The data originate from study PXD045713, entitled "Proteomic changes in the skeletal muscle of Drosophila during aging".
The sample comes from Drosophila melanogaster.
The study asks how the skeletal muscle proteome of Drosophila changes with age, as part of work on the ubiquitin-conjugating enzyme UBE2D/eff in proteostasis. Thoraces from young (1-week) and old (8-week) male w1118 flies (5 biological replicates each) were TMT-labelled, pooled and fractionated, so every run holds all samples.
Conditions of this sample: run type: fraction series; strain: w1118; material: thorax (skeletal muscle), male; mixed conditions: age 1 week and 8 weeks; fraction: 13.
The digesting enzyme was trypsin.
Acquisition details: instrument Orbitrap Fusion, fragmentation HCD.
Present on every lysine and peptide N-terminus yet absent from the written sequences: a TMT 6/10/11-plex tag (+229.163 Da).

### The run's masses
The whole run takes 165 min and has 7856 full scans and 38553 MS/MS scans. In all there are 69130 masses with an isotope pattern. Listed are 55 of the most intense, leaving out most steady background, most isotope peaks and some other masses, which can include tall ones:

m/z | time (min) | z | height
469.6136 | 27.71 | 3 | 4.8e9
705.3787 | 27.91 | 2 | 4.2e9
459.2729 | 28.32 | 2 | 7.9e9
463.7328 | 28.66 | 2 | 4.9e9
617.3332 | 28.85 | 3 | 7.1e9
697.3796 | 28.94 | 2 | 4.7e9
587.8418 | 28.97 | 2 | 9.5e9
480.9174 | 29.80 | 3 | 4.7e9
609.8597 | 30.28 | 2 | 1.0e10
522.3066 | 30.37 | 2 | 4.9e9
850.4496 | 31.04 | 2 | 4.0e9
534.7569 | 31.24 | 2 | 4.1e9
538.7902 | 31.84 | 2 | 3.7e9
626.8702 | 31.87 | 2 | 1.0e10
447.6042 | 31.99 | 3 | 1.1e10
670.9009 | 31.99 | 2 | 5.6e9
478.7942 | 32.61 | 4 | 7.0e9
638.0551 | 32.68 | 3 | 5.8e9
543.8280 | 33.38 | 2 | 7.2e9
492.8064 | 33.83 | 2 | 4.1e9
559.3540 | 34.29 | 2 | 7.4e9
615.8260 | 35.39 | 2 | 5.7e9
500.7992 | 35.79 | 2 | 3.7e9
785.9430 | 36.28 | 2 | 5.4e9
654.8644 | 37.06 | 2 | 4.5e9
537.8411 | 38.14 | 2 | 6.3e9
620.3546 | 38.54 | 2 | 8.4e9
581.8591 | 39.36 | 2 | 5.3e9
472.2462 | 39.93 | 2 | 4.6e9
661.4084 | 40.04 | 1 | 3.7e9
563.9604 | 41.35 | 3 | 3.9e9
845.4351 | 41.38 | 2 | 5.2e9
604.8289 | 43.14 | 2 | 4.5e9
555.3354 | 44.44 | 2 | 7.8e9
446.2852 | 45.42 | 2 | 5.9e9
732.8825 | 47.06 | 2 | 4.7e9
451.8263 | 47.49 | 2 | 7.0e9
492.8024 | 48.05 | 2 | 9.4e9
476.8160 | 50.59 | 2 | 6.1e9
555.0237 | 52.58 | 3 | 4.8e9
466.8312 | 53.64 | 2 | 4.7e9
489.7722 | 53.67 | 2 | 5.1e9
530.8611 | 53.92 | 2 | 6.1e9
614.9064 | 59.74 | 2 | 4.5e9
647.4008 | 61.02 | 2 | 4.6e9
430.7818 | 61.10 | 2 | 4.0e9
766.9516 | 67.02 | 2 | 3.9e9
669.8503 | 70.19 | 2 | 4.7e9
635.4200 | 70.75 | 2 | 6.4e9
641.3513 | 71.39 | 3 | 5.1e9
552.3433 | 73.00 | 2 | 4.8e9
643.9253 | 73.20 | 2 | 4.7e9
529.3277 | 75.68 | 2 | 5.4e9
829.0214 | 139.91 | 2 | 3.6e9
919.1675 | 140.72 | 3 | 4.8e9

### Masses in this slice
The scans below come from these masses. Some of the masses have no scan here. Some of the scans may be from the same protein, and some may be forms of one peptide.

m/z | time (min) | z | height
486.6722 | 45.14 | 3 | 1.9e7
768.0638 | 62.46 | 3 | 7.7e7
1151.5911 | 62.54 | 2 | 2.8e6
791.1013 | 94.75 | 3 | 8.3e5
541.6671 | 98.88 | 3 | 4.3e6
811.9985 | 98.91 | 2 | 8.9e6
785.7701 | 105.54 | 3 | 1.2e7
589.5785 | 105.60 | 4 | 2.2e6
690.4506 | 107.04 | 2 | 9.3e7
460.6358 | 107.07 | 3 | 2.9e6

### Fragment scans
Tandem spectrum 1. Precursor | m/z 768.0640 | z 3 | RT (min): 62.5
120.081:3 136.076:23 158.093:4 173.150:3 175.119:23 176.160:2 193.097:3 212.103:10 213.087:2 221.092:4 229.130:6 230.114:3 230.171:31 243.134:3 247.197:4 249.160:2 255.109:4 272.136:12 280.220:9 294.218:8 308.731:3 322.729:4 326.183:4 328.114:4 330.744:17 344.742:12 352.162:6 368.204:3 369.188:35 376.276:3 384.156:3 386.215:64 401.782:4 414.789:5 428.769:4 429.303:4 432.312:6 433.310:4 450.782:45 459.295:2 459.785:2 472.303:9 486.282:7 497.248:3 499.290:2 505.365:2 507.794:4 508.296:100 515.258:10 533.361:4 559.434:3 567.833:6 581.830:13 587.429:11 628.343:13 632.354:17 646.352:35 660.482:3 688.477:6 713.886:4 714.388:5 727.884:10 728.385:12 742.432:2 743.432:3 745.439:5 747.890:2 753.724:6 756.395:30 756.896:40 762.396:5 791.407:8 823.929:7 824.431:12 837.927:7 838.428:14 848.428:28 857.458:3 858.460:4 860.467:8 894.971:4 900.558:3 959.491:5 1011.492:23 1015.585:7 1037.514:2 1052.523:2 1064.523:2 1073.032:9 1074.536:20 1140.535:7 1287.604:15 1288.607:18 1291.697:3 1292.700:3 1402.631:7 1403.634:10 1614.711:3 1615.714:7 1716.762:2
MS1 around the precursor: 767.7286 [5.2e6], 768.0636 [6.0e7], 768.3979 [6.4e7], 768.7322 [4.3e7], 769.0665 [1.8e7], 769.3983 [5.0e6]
Peak labels: y1 +R (175.119) | y3 +PN (386.215) | y4 +E (515.258) | y5 +L (628.343) | y6 +Y (791.407) | y7 +G (848.428) | y8 +Y (1011.492) | y9 +E (1140.535) | y10 +F (1287.604) | y11 +D (1402.631) | y13 +PD (1614.711) | b1 +K (587.429) | b1 2+ (294.218) | b2 +T (688.477) | b2 2+ (344.742) | b4 +PD (900.558) | b4 2+ (450.782) | b5 +D (1015.585) | b5 2+ (508.296) | b6 2+ +F (581.830) | b7 +E (1291.697) | b7 2+ (646.352) | b8 2+ +Y (727.884) | b9 2+ +G (756.395) | b10 2+ +Y (837.927) | y1-NH3 (158.093) | y2-NH3 (272.136) | y3-H2O (368.204) | y3-NH3 (369.188) | y4-H2O (497.248) | b5-H2O 2+ (499.290) | a1 (559.434) | a2 (660.482) | prec-NH3 3+ (762.396) | YG-CO internal (193.097) | PN internal (212.103) | PD internal (213.087) | YG internal (221.092) | LE internal (243.134) | PDD internal (328.114) | YGY internal (384.156) | immonium F (120.081) | immonium Y (136.076) | whole tag (230.171) | b8 2+ iso1 (728.385) | b9 2+ iso1 (756.896) | b10 2+ iso1 (838.428) | y10 iso1 (1288.607) | b7 iso1 (1292.700) | y11 iso1 (1403.634)
What it could be:
1. KTPDDFEYGYLEPNR (confidence 99%)

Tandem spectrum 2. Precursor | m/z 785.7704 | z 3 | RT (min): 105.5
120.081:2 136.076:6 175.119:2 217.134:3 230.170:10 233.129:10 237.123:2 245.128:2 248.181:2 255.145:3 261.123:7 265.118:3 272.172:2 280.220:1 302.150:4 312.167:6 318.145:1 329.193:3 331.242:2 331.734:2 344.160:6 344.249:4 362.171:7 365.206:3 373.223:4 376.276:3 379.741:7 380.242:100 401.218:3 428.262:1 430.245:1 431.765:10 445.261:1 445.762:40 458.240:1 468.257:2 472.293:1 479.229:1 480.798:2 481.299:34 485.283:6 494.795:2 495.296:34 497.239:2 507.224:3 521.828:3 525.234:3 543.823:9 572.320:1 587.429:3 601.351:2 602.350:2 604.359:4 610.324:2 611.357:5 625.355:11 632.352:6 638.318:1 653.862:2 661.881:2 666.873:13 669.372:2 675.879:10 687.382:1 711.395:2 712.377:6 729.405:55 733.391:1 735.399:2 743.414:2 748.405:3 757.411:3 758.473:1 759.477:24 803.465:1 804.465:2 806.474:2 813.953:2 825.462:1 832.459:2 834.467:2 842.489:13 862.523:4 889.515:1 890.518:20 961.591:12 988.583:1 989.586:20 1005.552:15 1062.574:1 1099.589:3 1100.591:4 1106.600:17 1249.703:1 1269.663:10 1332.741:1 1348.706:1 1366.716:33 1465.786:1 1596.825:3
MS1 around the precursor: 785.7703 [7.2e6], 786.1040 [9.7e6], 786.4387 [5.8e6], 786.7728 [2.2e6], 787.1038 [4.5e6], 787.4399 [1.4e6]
Peak labels: y1 +R (175.119) | y2 +P (272.172) | y3 +G (329.193) | y4 +V (428.262) | y5 +G (485.283) | y6 +F (632.352) | y7 +P (729.405) | y7 2+ (365.206) | y8 +L (842.489) | y9 +Y (1005.552) | y10 +T (1106.600) | y11 +Y (1269.663) | y12 +P (1366.716) | y13 +V (1465.786) | y13 2+ (733.391) | y14 +M (1596.825) | b1 +K (587.429) | b3 +GD (759.477) | b3 2+ (380.242) | b4 +M (890.518) | b4 2+ (445.762) | b5 +V (989.586) | b5 2+ (495.296) | b6 2+ +P (543.823) | b7 +Y (1249.703) | b7 2+ (625.355) | b8 2+ +T (675.879) | b9 2+ +Y (757.411) | b10 2+ +L (813.953) | y2-NH3 (255.145) | y3-NH3 (312.167) | y5-NH3 (468.257) | y7-NH3 (712.377) | y8-NH3 (825.462) | y12-H2O (1348.706) | b8-H2O (1332.741) | b8-H2O 2+ (666.873) | b9-H2O 2+ (748.405) | a4 (862.523) | a5 (961.591) | PF-CO internal (217.134) | PY-CO internal (233.129) | YT-CO internal (237.123) | PF internal (245.128) | PY internal (261.123) | YT internal (265.118) | PFG internal (302.150) | PYT-H2O internal (344.160) | PYT internal (362.171) | PFGV internal (401.218) | PFGVG internal (458.240) | PYTY internal (525.234) | PYTYL internal (638.318) | immonium F (120.081) | immonium Y (136.076) | whole tag (230.170)
What it could be:
1. KGDMVPYTYLPFGVGPR (confidence 99%)

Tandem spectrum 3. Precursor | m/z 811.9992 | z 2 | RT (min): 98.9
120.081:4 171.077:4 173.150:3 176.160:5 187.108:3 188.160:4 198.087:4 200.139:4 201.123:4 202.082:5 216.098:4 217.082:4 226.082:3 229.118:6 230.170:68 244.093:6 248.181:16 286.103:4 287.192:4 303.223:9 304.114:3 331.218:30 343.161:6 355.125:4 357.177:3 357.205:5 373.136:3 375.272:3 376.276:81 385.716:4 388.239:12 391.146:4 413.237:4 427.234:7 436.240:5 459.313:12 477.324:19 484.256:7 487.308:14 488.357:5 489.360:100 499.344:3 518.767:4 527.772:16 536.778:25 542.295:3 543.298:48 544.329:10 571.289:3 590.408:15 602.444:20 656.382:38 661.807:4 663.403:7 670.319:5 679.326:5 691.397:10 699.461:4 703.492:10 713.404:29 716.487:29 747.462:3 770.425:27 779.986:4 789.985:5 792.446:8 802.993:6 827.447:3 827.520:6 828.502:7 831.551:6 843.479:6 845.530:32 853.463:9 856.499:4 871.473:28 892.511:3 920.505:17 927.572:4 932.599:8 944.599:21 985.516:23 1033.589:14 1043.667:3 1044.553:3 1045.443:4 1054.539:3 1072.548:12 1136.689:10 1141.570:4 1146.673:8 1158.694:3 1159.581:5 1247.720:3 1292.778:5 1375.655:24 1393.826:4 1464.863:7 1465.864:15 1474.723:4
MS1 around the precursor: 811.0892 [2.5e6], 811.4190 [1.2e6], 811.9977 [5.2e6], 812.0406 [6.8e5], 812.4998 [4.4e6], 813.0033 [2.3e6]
Peak labels: y1 +K (376.276) | y2 +T (477.324) | y3 +L (590.408) | y4 +L (703.492) | y5 +Q (831.551) | y6 +T (932.599) | y8 +GF (1136.689) | y10 +GV (1292.778) | b1 +T (331.218) | b2 +G (388.239) | b3 +V (487.308) | b4 +G (544.329) | b5 +F (691.397) | b6 +T (792.446) | b7 +Q (920.505) | b8 +L (1033.589) | b9 +L (1146.673) | b10 +T (1247.720) | a1 (303.223) | a3 (459.313) | a5 (663.403) | a7 (892.511) | prec-H2O 2+ (802.993) | immonium F (120.081) | whole tag (230.170)
What it could be:
1. TGVGFTQLLTK (confidence 99%)

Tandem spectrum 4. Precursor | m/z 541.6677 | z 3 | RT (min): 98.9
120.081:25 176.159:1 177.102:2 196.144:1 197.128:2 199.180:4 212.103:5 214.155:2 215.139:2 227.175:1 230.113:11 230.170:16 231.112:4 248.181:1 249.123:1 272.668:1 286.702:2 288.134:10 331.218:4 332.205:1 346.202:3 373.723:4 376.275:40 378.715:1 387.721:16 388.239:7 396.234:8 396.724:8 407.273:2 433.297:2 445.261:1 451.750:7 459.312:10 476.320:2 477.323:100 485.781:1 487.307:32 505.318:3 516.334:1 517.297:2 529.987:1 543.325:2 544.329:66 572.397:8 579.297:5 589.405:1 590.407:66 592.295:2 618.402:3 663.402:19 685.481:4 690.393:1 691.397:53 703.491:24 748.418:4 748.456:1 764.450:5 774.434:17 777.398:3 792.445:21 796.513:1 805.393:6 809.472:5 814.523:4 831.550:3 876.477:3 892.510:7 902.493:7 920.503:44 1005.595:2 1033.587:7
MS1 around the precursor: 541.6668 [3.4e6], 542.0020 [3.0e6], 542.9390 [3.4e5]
The same neutral mass as scan 3, at another charge and at about the same time. Recurring here: that scan's b6, b7, b8, y1, y2, y3, y4 and y5.
Peak labels: y1 +K (376.275) | y2 +T (477.323) | y3 +L (590.407) | y4 +L (703.491) | y5 +Q (831.550) | b1 +T (331.218) | b2 +G (388.239) | b3 +V (487.307) | b4 +G (544.329) | b5 +F (691.397) | b6 +T (792.445) | b7 +Q (920.503) | b8 +L (1033.587) | y3-H2O (572.397) | y3-H2O 2+ (286.702) | y4-H2O (685.481) | y5-NH3 (814.523) | y5-H2O 2+ (407.273) | b6-H2O (774.434) | b7-H2O (902.493) | a3 (459.312) | a4 (516.334) | a5 (663.402) | a6 (764.450) | a7 (892.510) | a8 (1005.595) | LT-H2O internal (197.128) | LL-CO internal (199.180) | TQ-H2O internal (212.103) | LT internal (215.139) | LL internal (227.175) | TQ internal (230.113) | FT-H2O internal (231.112) | FT internal (249.123) | immonium F (120.081) | whole tag (230.170)
What it could be:
1. TGVGFTQLLTK (confidence 99%)

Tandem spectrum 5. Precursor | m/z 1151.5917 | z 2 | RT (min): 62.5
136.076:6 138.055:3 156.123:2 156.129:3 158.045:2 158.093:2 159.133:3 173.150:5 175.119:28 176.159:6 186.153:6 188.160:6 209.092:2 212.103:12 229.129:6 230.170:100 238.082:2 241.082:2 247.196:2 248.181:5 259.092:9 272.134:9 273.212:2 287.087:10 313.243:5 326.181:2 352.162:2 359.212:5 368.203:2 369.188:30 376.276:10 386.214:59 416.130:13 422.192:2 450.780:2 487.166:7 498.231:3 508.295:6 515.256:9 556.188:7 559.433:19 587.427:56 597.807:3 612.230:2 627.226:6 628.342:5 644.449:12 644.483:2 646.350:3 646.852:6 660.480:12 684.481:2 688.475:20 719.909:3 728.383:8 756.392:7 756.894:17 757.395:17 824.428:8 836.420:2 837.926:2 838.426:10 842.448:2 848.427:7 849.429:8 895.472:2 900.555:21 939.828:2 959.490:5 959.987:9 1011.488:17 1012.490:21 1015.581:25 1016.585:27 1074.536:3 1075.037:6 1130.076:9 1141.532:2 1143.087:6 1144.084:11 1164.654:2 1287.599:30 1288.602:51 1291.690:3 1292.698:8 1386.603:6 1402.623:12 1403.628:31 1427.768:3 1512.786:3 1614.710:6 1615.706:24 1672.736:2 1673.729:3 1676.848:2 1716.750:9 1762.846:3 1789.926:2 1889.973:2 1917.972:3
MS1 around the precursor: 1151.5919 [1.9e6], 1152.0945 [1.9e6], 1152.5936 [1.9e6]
The same neutral mass as scan 1, at another charge and at about the same time. Shared peaks include that scan's y3, y4, y5, y7, y8, y10, y11 and y13.
Peak labels: y1 +R (175.119) | y3 +PN (386.214) | y4 +E (515.256) | y5 +L (628.342) | y7 +GY (848.427) | y8 +Y (1011.488) | y10 +FE (1287.599) | y11 +D (1402.623) | y13 +PD (1614.710) | b1 +K (587.427) | b2 +T (688.475) | b4 +PD (900.555) | b5 +D (1015.581) | b7 +FE (1291.690) | b7 2+ (646.350) | b9 2+ +YG (756.392) | b10 2+ +Y (837.926) | y1-NH3 (158.093) | y2-NH3 (272.134) | y3-H2O (368.203) | y3-NH3 (369.188) | y4-NH3 (498.231) | a1 (559.433) | a2 (660.480) | prec-NH3 2+ (1143.087) | immonium Y (136.076) | whole tag (230.170) | b5 iso1 (1016.585)
What it could be:
1. KTPDDFEYGYLEPNR (confidence 99%)

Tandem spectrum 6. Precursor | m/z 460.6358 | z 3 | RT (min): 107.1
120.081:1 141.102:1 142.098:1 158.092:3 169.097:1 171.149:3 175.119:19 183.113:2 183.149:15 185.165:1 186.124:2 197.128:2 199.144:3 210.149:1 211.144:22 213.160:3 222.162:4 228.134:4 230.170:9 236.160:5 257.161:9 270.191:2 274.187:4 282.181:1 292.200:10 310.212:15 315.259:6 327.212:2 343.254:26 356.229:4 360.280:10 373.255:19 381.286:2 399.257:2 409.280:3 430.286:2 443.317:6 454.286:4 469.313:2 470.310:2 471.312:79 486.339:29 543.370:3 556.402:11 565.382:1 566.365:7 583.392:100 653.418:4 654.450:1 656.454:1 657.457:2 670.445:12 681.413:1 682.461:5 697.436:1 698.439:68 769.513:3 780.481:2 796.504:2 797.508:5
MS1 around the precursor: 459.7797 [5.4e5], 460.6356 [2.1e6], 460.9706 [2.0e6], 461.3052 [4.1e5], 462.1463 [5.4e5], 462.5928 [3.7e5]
Peak labels: y1 +R (175.119) | y2 +V (274.187) | y3 +V (373.255) | y4 +L (486.339) | y5 +P (583.392) | y5 2+ (292.200) | y6 +V (682.461) | y7 +N (796.504) | b1 +L (343.254) | b2 +Q (471.312) | b4 +LN (698.439) | b5 +V (797.508) | y1-NH3 (158.092) | y2-NH3 (257.161) | y3-NH3 (356.229) | y4-NH3 (469.313) | y5-NH3 (566.365) | b2-NH3 (454.286) | b4-NH3 (681.413) | b5-NH3 (780.481) | a1 (315.259) | a2 (443.317) | a3 (556.402) | a4 (670.445) | a5 (769.513) | VV-CO internal (171.149) | PL-CO internal (183.149) | LV-CO internal (185.165) | VP internal (197.128) | VV internal (199.144) | PL internal (211.144) | LV internal (213.160) | LN internal (228.134) | VPL internal (310.212) | VPLV internal (409.280) | whole tag (230.170)
What it could be:
1. LQLNVPLVVR (confidence 99%)

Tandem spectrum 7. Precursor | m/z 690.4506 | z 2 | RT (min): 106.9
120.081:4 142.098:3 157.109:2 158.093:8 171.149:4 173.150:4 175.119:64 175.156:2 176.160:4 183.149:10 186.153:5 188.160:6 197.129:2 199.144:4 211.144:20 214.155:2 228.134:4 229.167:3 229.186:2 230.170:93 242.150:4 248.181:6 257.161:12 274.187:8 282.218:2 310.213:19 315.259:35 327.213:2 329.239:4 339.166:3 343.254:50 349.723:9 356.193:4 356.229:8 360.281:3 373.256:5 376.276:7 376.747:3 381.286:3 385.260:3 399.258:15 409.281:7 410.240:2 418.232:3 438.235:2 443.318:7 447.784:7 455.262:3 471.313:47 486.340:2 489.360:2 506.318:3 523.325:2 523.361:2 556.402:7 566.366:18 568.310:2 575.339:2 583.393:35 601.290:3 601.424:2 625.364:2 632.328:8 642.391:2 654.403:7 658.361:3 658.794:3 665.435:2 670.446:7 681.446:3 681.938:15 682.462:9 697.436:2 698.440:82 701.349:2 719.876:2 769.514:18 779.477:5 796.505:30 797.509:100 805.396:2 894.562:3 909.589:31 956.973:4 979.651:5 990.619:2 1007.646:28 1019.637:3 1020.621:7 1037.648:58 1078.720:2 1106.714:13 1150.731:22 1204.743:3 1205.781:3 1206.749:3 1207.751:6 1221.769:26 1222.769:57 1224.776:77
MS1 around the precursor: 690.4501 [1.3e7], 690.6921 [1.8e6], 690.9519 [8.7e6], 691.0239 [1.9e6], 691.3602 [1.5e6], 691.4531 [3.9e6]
The same neutral mass as scan 6, at another charge and at about the same time. Recurring here: scan 6's b5, y1, y2, y3, y4, y5, y6 and y7.
Peak labels: y1 +R (175.119) | y2 +V (274.187) | y3 +V (373.256) | y4 +L (486.340) | y5 +P (583.393) | y6 +V (682.462) | y7 +N (796.505) | y8 +L (909.589) | y9 +Q (1037.648) | b1 +L (343.254) | b2 +Q (471.313) | b4 +LN (698.440) | b5 +V (797.509) | b6 +P (894.562) | b7 +L (1007.646) | b8 +V (1106.714) | b9 +V (1205.781) | y1-H2O (157.109) | y1-NH3 (158.093) | y2-NH3 (257.161) | y3-NH3 (356.229) | y5-NH3 (566.366) | y6-NH3 (665.435) | y7-NH3 (779.477) | y9-NH3 (1020.621) | b7-NH3 (990.619) | a1 (315.259) | a2 (443.318) | a3 (556.402) | a4 (670.446) | a5 (769.514) | a7 (979.651) | a8 (1078.720) | prec-H2O 2+ (681.446) | prec-NH3 2+ (681.938) | VV-CO internal (171.149) | PL-CO internal (183.149) | VP internal (197.129) | VV internal (199.144) | PL internal (211.144) | QL-CO internal (214.155) | LN internal (228.134) | QL internal (242.150) | VPL internal (310.213) | QLN internal (356.193) | VPLV internal (409.281) | QLNV internal (455.262) | whole tag (230.170)
What it could be:
1. LQLNVPLVVR (confidence 99%)

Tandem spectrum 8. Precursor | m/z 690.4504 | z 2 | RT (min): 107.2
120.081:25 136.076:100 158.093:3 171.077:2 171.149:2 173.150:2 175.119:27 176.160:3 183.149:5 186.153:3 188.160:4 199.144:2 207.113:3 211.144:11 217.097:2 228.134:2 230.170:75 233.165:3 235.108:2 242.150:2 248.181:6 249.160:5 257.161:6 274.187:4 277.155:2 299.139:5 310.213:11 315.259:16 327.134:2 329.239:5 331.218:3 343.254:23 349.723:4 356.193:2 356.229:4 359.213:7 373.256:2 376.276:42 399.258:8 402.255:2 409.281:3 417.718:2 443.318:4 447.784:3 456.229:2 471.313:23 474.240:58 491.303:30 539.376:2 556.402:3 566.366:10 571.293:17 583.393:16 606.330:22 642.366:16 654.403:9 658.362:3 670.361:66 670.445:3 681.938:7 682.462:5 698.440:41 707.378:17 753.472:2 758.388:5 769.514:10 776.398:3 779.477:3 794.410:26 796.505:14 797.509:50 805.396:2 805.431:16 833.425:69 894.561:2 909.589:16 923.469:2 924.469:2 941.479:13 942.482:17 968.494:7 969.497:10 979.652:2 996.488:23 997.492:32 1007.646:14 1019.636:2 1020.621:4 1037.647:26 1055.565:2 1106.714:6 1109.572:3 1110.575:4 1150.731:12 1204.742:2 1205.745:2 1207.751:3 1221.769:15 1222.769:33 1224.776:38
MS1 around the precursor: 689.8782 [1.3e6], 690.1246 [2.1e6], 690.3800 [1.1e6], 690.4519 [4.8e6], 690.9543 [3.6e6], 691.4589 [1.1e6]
The same precursor as scan 7 and at about the same time. Recurring here: that scan's y1, y2, y3, y5, y6, y7, y8 and y9.
Peak labels: y1 +R (175.119) | y2 +V (274.187) | y3 +V (373.256) | y5 +PL (583.393) | y6 +V (682.462) | y7 +N (796.505) | y8 +L (909.589) | y9 +Q (1037.647) | b1 +L (343.254) | b2 +Q (471.313) | b4 +LN (698.440) | b5 +V (797.509) | b6 +P (894.561) | b7 +L (1007.646) | b8 +V (1106.714) | y1-NH3 (158.093) | y2-NH3 (257.161) | y3-NH3 (356.229) | y5-NH3 (566.366) | y7-NH3 (779.477) | y9-NH3 (1020.621) | a1 (315.259) | a2 (443.318) | a3 (556.402) | a4 (670.445) | a5 (769.514) | a7 (979.652) | prec-NH3 2+ (681.938) | VPL internal (310.213) | QLN internal (356.193) | VPLV internal (409.281) | whole tag (230.170)
What it could be:
1. LQLNVPLVVR (confidence 99%)

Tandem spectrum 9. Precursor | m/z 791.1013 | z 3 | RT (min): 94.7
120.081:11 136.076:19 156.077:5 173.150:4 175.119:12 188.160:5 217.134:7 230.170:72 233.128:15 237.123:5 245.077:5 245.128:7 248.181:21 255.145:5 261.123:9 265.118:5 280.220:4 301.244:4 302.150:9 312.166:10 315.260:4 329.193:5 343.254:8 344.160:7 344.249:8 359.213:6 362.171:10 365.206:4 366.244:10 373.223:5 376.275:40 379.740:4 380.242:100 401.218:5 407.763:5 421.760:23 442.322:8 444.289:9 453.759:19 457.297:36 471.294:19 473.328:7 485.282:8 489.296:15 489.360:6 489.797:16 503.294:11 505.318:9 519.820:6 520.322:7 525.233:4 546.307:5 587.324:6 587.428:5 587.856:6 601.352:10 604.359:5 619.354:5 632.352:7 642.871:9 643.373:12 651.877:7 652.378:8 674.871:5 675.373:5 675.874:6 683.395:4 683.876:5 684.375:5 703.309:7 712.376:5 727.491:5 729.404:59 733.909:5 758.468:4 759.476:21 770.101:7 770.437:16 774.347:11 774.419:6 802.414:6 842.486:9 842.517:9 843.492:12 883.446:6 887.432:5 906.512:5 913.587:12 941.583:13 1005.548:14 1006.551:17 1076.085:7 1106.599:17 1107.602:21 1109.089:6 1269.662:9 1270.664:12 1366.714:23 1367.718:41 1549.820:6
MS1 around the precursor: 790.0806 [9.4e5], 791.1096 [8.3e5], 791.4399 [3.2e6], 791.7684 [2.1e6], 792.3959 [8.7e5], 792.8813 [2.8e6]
Relative to scan 2, this peptide measures about 15.99 Da heavier. Shared peaks include scan 2's y6, y7, y7 2+, y8, y9, y10, y11 and y12. Moved by the same mass, divided by the ion's charge: that scan's b4 to 906.512, b4 2+ to 453.759, b5 2+ to 503.294, b8 2+ to 683.876.
Peak labels: y1 +R (175.119) | y3 +GP (329.193) | y5 +GV (485.282) | y6 +F (632.352) | y7 +P (729.404) | y7 2+ (365.206) | y8 +L (842.486) | y9 +Y (1005.548) | y10 +T (1106.599) | y11 +Y (1269.662) | y12 +P (1366.714) | b1 +K (587.428) | b3 +GD (759.476) | b3 2+ (380.242) | b4 +M(+15.99) (906.512) | b4 2+ (453.759) | b5 2+ +V (503.294) | b8 2+ +PYT (683.876) | y2-NH3 (255.145) | y3-NH3 (312.166) | y7-NH3 (712.376) | b4-CH4SO (842.517) | b5-CH4SO (941.583) | b8-H2O 2+ (674.871) | PFG internal (302.150) | PYT-H2O internal (344.160) | PYT internal (362.171) | PFGV internal (401.218) | PYTY internal (525.233) | immonium F (120.081) | immonium Y (136.076) | whole tag (230.170) | b8-H2O 2+ iso1 (675.373) | b8-H2O 2+ iso2 (675.874) | b8 2+ iso1 (684.375) | y9 iso1 (1006.551) | y10 iso1 (1107.602) | y11 iso1 (1270.664)
What it could be:
1. KGDM(+15.99)VPYTYLPFGVGPR (confidence 99%)

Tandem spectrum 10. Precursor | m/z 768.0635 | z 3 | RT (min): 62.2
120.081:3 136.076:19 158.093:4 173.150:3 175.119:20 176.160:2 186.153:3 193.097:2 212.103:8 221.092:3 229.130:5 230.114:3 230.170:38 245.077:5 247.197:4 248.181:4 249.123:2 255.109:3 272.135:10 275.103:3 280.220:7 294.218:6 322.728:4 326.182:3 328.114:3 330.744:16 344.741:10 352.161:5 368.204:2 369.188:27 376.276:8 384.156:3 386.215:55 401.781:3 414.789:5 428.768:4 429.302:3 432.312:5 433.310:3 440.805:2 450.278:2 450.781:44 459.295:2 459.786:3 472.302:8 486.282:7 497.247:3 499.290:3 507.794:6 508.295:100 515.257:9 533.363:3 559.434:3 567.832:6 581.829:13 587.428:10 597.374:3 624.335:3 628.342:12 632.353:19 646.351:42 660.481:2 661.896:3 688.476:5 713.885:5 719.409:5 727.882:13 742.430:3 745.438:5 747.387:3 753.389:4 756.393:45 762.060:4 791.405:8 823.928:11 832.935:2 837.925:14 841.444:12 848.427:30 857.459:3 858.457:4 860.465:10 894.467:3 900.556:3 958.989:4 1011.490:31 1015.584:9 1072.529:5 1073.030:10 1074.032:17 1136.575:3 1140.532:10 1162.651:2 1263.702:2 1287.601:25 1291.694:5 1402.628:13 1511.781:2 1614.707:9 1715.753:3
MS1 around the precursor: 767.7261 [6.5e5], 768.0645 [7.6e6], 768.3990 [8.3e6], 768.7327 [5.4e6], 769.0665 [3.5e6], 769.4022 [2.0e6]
Same neutral mass as scan 5, at another charge and at about the same time. Recurring here: that scan's y3, y4, y5, y7, y8, y10, y11 and y13.
Peak labels: y1 +R (175.119) | y3 +PN (386.215) | y4 +E (515.257) | y5 +L (628.342) | y6 +Y (791.405) | y7 +G (848.427) | y8 +Y (1011.490) | y9 +E (1140.532) | y10 +F (1287.601) | y11 +D (1402.628) | y13 +PD (1614.707) | y14 +T (1715.753) | b1 +K (587.428) | b1 2+ (294.218) | b2 +T (688.476) | b2 2+ (344.741) | b4 +PD (900.556) | b4 2+ (450.781) | b5 +D (1015.584) | b5 2+ (508.295) | b6 +F (1162.651) | b6 2+ (581.829) | b7 +E (1291.694) | b7 2+ (646.351) | b8 2+ +Y (727.882) | b9 +G (1511.781) | b9 2+ (756.393) | b10 2+ +Y (837.925) | b11 2+ +L (894.467) | b12 2+ +E (958.989) | y1-NH3 (158.093) | y2-NH3 (272.135) | y3-H2O (368.204) | y3-NH3 (369.188) | y4-H2O (497.247) | b5-H2O 2+ (499.290) | b9-H2O 2+ (747.387) | a1 (559.434) | a2 (660.481) | a7 (1263.702) | prec-H2O 3+ (762.060) | YG-CO internal (193.097) | PN internal (212.103) | YG internal (221.092) | PDD internal (328.114) | YGY internal (384.156) | immonium F (120.081) | immonium Y (136.076) | whole tag (230.170)
What it could be:
1. KTPDDFEYGYLEPNR (confidence 99%)

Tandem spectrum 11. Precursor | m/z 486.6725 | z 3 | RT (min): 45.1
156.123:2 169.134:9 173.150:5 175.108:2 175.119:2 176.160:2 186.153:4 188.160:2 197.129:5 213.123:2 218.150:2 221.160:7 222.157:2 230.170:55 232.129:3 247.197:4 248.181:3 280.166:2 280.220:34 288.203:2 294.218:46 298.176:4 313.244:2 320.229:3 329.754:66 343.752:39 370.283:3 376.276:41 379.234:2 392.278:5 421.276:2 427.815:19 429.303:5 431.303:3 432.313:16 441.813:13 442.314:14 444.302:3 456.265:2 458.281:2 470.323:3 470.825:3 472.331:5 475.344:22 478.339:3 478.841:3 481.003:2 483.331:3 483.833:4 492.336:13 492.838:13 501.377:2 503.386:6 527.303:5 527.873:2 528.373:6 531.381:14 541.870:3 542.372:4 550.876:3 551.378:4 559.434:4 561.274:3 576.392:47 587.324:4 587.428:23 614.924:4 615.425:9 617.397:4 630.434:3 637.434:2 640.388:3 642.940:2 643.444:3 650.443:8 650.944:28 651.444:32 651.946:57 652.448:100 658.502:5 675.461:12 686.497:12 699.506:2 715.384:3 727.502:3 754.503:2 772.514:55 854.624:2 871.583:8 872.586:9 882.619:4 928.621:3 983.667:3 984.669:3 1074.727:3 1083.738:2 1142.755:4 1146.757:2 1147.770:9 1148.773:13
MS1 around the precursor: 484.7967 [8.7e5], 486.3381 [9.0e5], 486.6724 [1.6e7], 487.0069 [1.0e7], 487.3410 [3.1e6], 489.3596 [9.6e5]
Peak labels: y1 +K (376.276) | y2 +V (475.344) | y3 +T (576.392) | y4 +V (675.461) | y5 +P (772.514) | y6 +V (871.583) | b1 +K (587.428) | b1 2+ (294.218) | b2 +V (686.497) | b2 2+ (343.752) | b3 2+ +P (392.278) | b4 +V (882.619) | b4 2+ (441.813) | b5 +T (983.667) | b5 2+ (492.336) | b6 2+ +V (541.870) | y5-H2O (754.503) | b5-H2O 2+ (483.331) | a1 (559.434) | a2 (658.502) | a4 (854.624) | PVT-H2O internal (280.166) | PVT internal (298.176) | whole tag (230.170) | b4 2+ iso1 (442.314) | b5-H2O 2+ iso1 (483.833) | b5 2+ iso1 (492.838) | b6 2+ iso1 (542.372)
What it could be:
1. KVPVTVK (confidence 99%)

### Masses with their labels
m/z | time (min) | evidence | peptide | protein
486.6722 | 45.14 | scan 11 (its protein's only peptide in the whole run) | KVPVTVK | Vajk3 (rests on one peptide)
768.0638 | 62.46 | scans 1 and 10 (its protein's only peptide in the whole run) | KTPDDFEYGYLEPNR | NdufAF4 (rests on one peptide)
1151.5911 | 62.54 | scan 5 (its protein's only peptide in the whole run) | KTPDDFEYGYLEPNR | NdufAF4 (rests on one peptide)
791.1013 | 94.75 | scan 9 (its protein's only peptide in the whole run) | KGDM(+15.99)VPYTYLPFGVGPR | Cyp9b2 (rests on one peptide)
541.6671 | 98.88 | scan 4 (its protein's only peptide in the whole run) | TGVGFTQLLTK | GPN-loop GTPase (Q9V3R3) (rests on one peptide)
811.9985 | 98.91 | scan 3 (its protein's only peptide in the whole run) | TGVGFTQLLTK | GPN-loop GTPase (Q9V3R3) (rests on one peptide)
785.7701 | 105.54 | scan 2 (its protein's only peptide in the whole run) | KGDMVPYTYLPFGVGPR | Cyp9b2 (rests on one peptide)
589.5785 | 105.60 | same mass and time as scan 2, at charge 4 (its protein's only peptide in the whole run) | KGDMVPYTYLPFGVGPR | Cyp9b2 (rests on one peptide)
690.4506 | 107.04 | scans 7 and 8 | LQLNVPLVVR | ScsbetaG
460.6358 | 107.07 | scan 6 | LQLNVPLVVR | ScsbetaG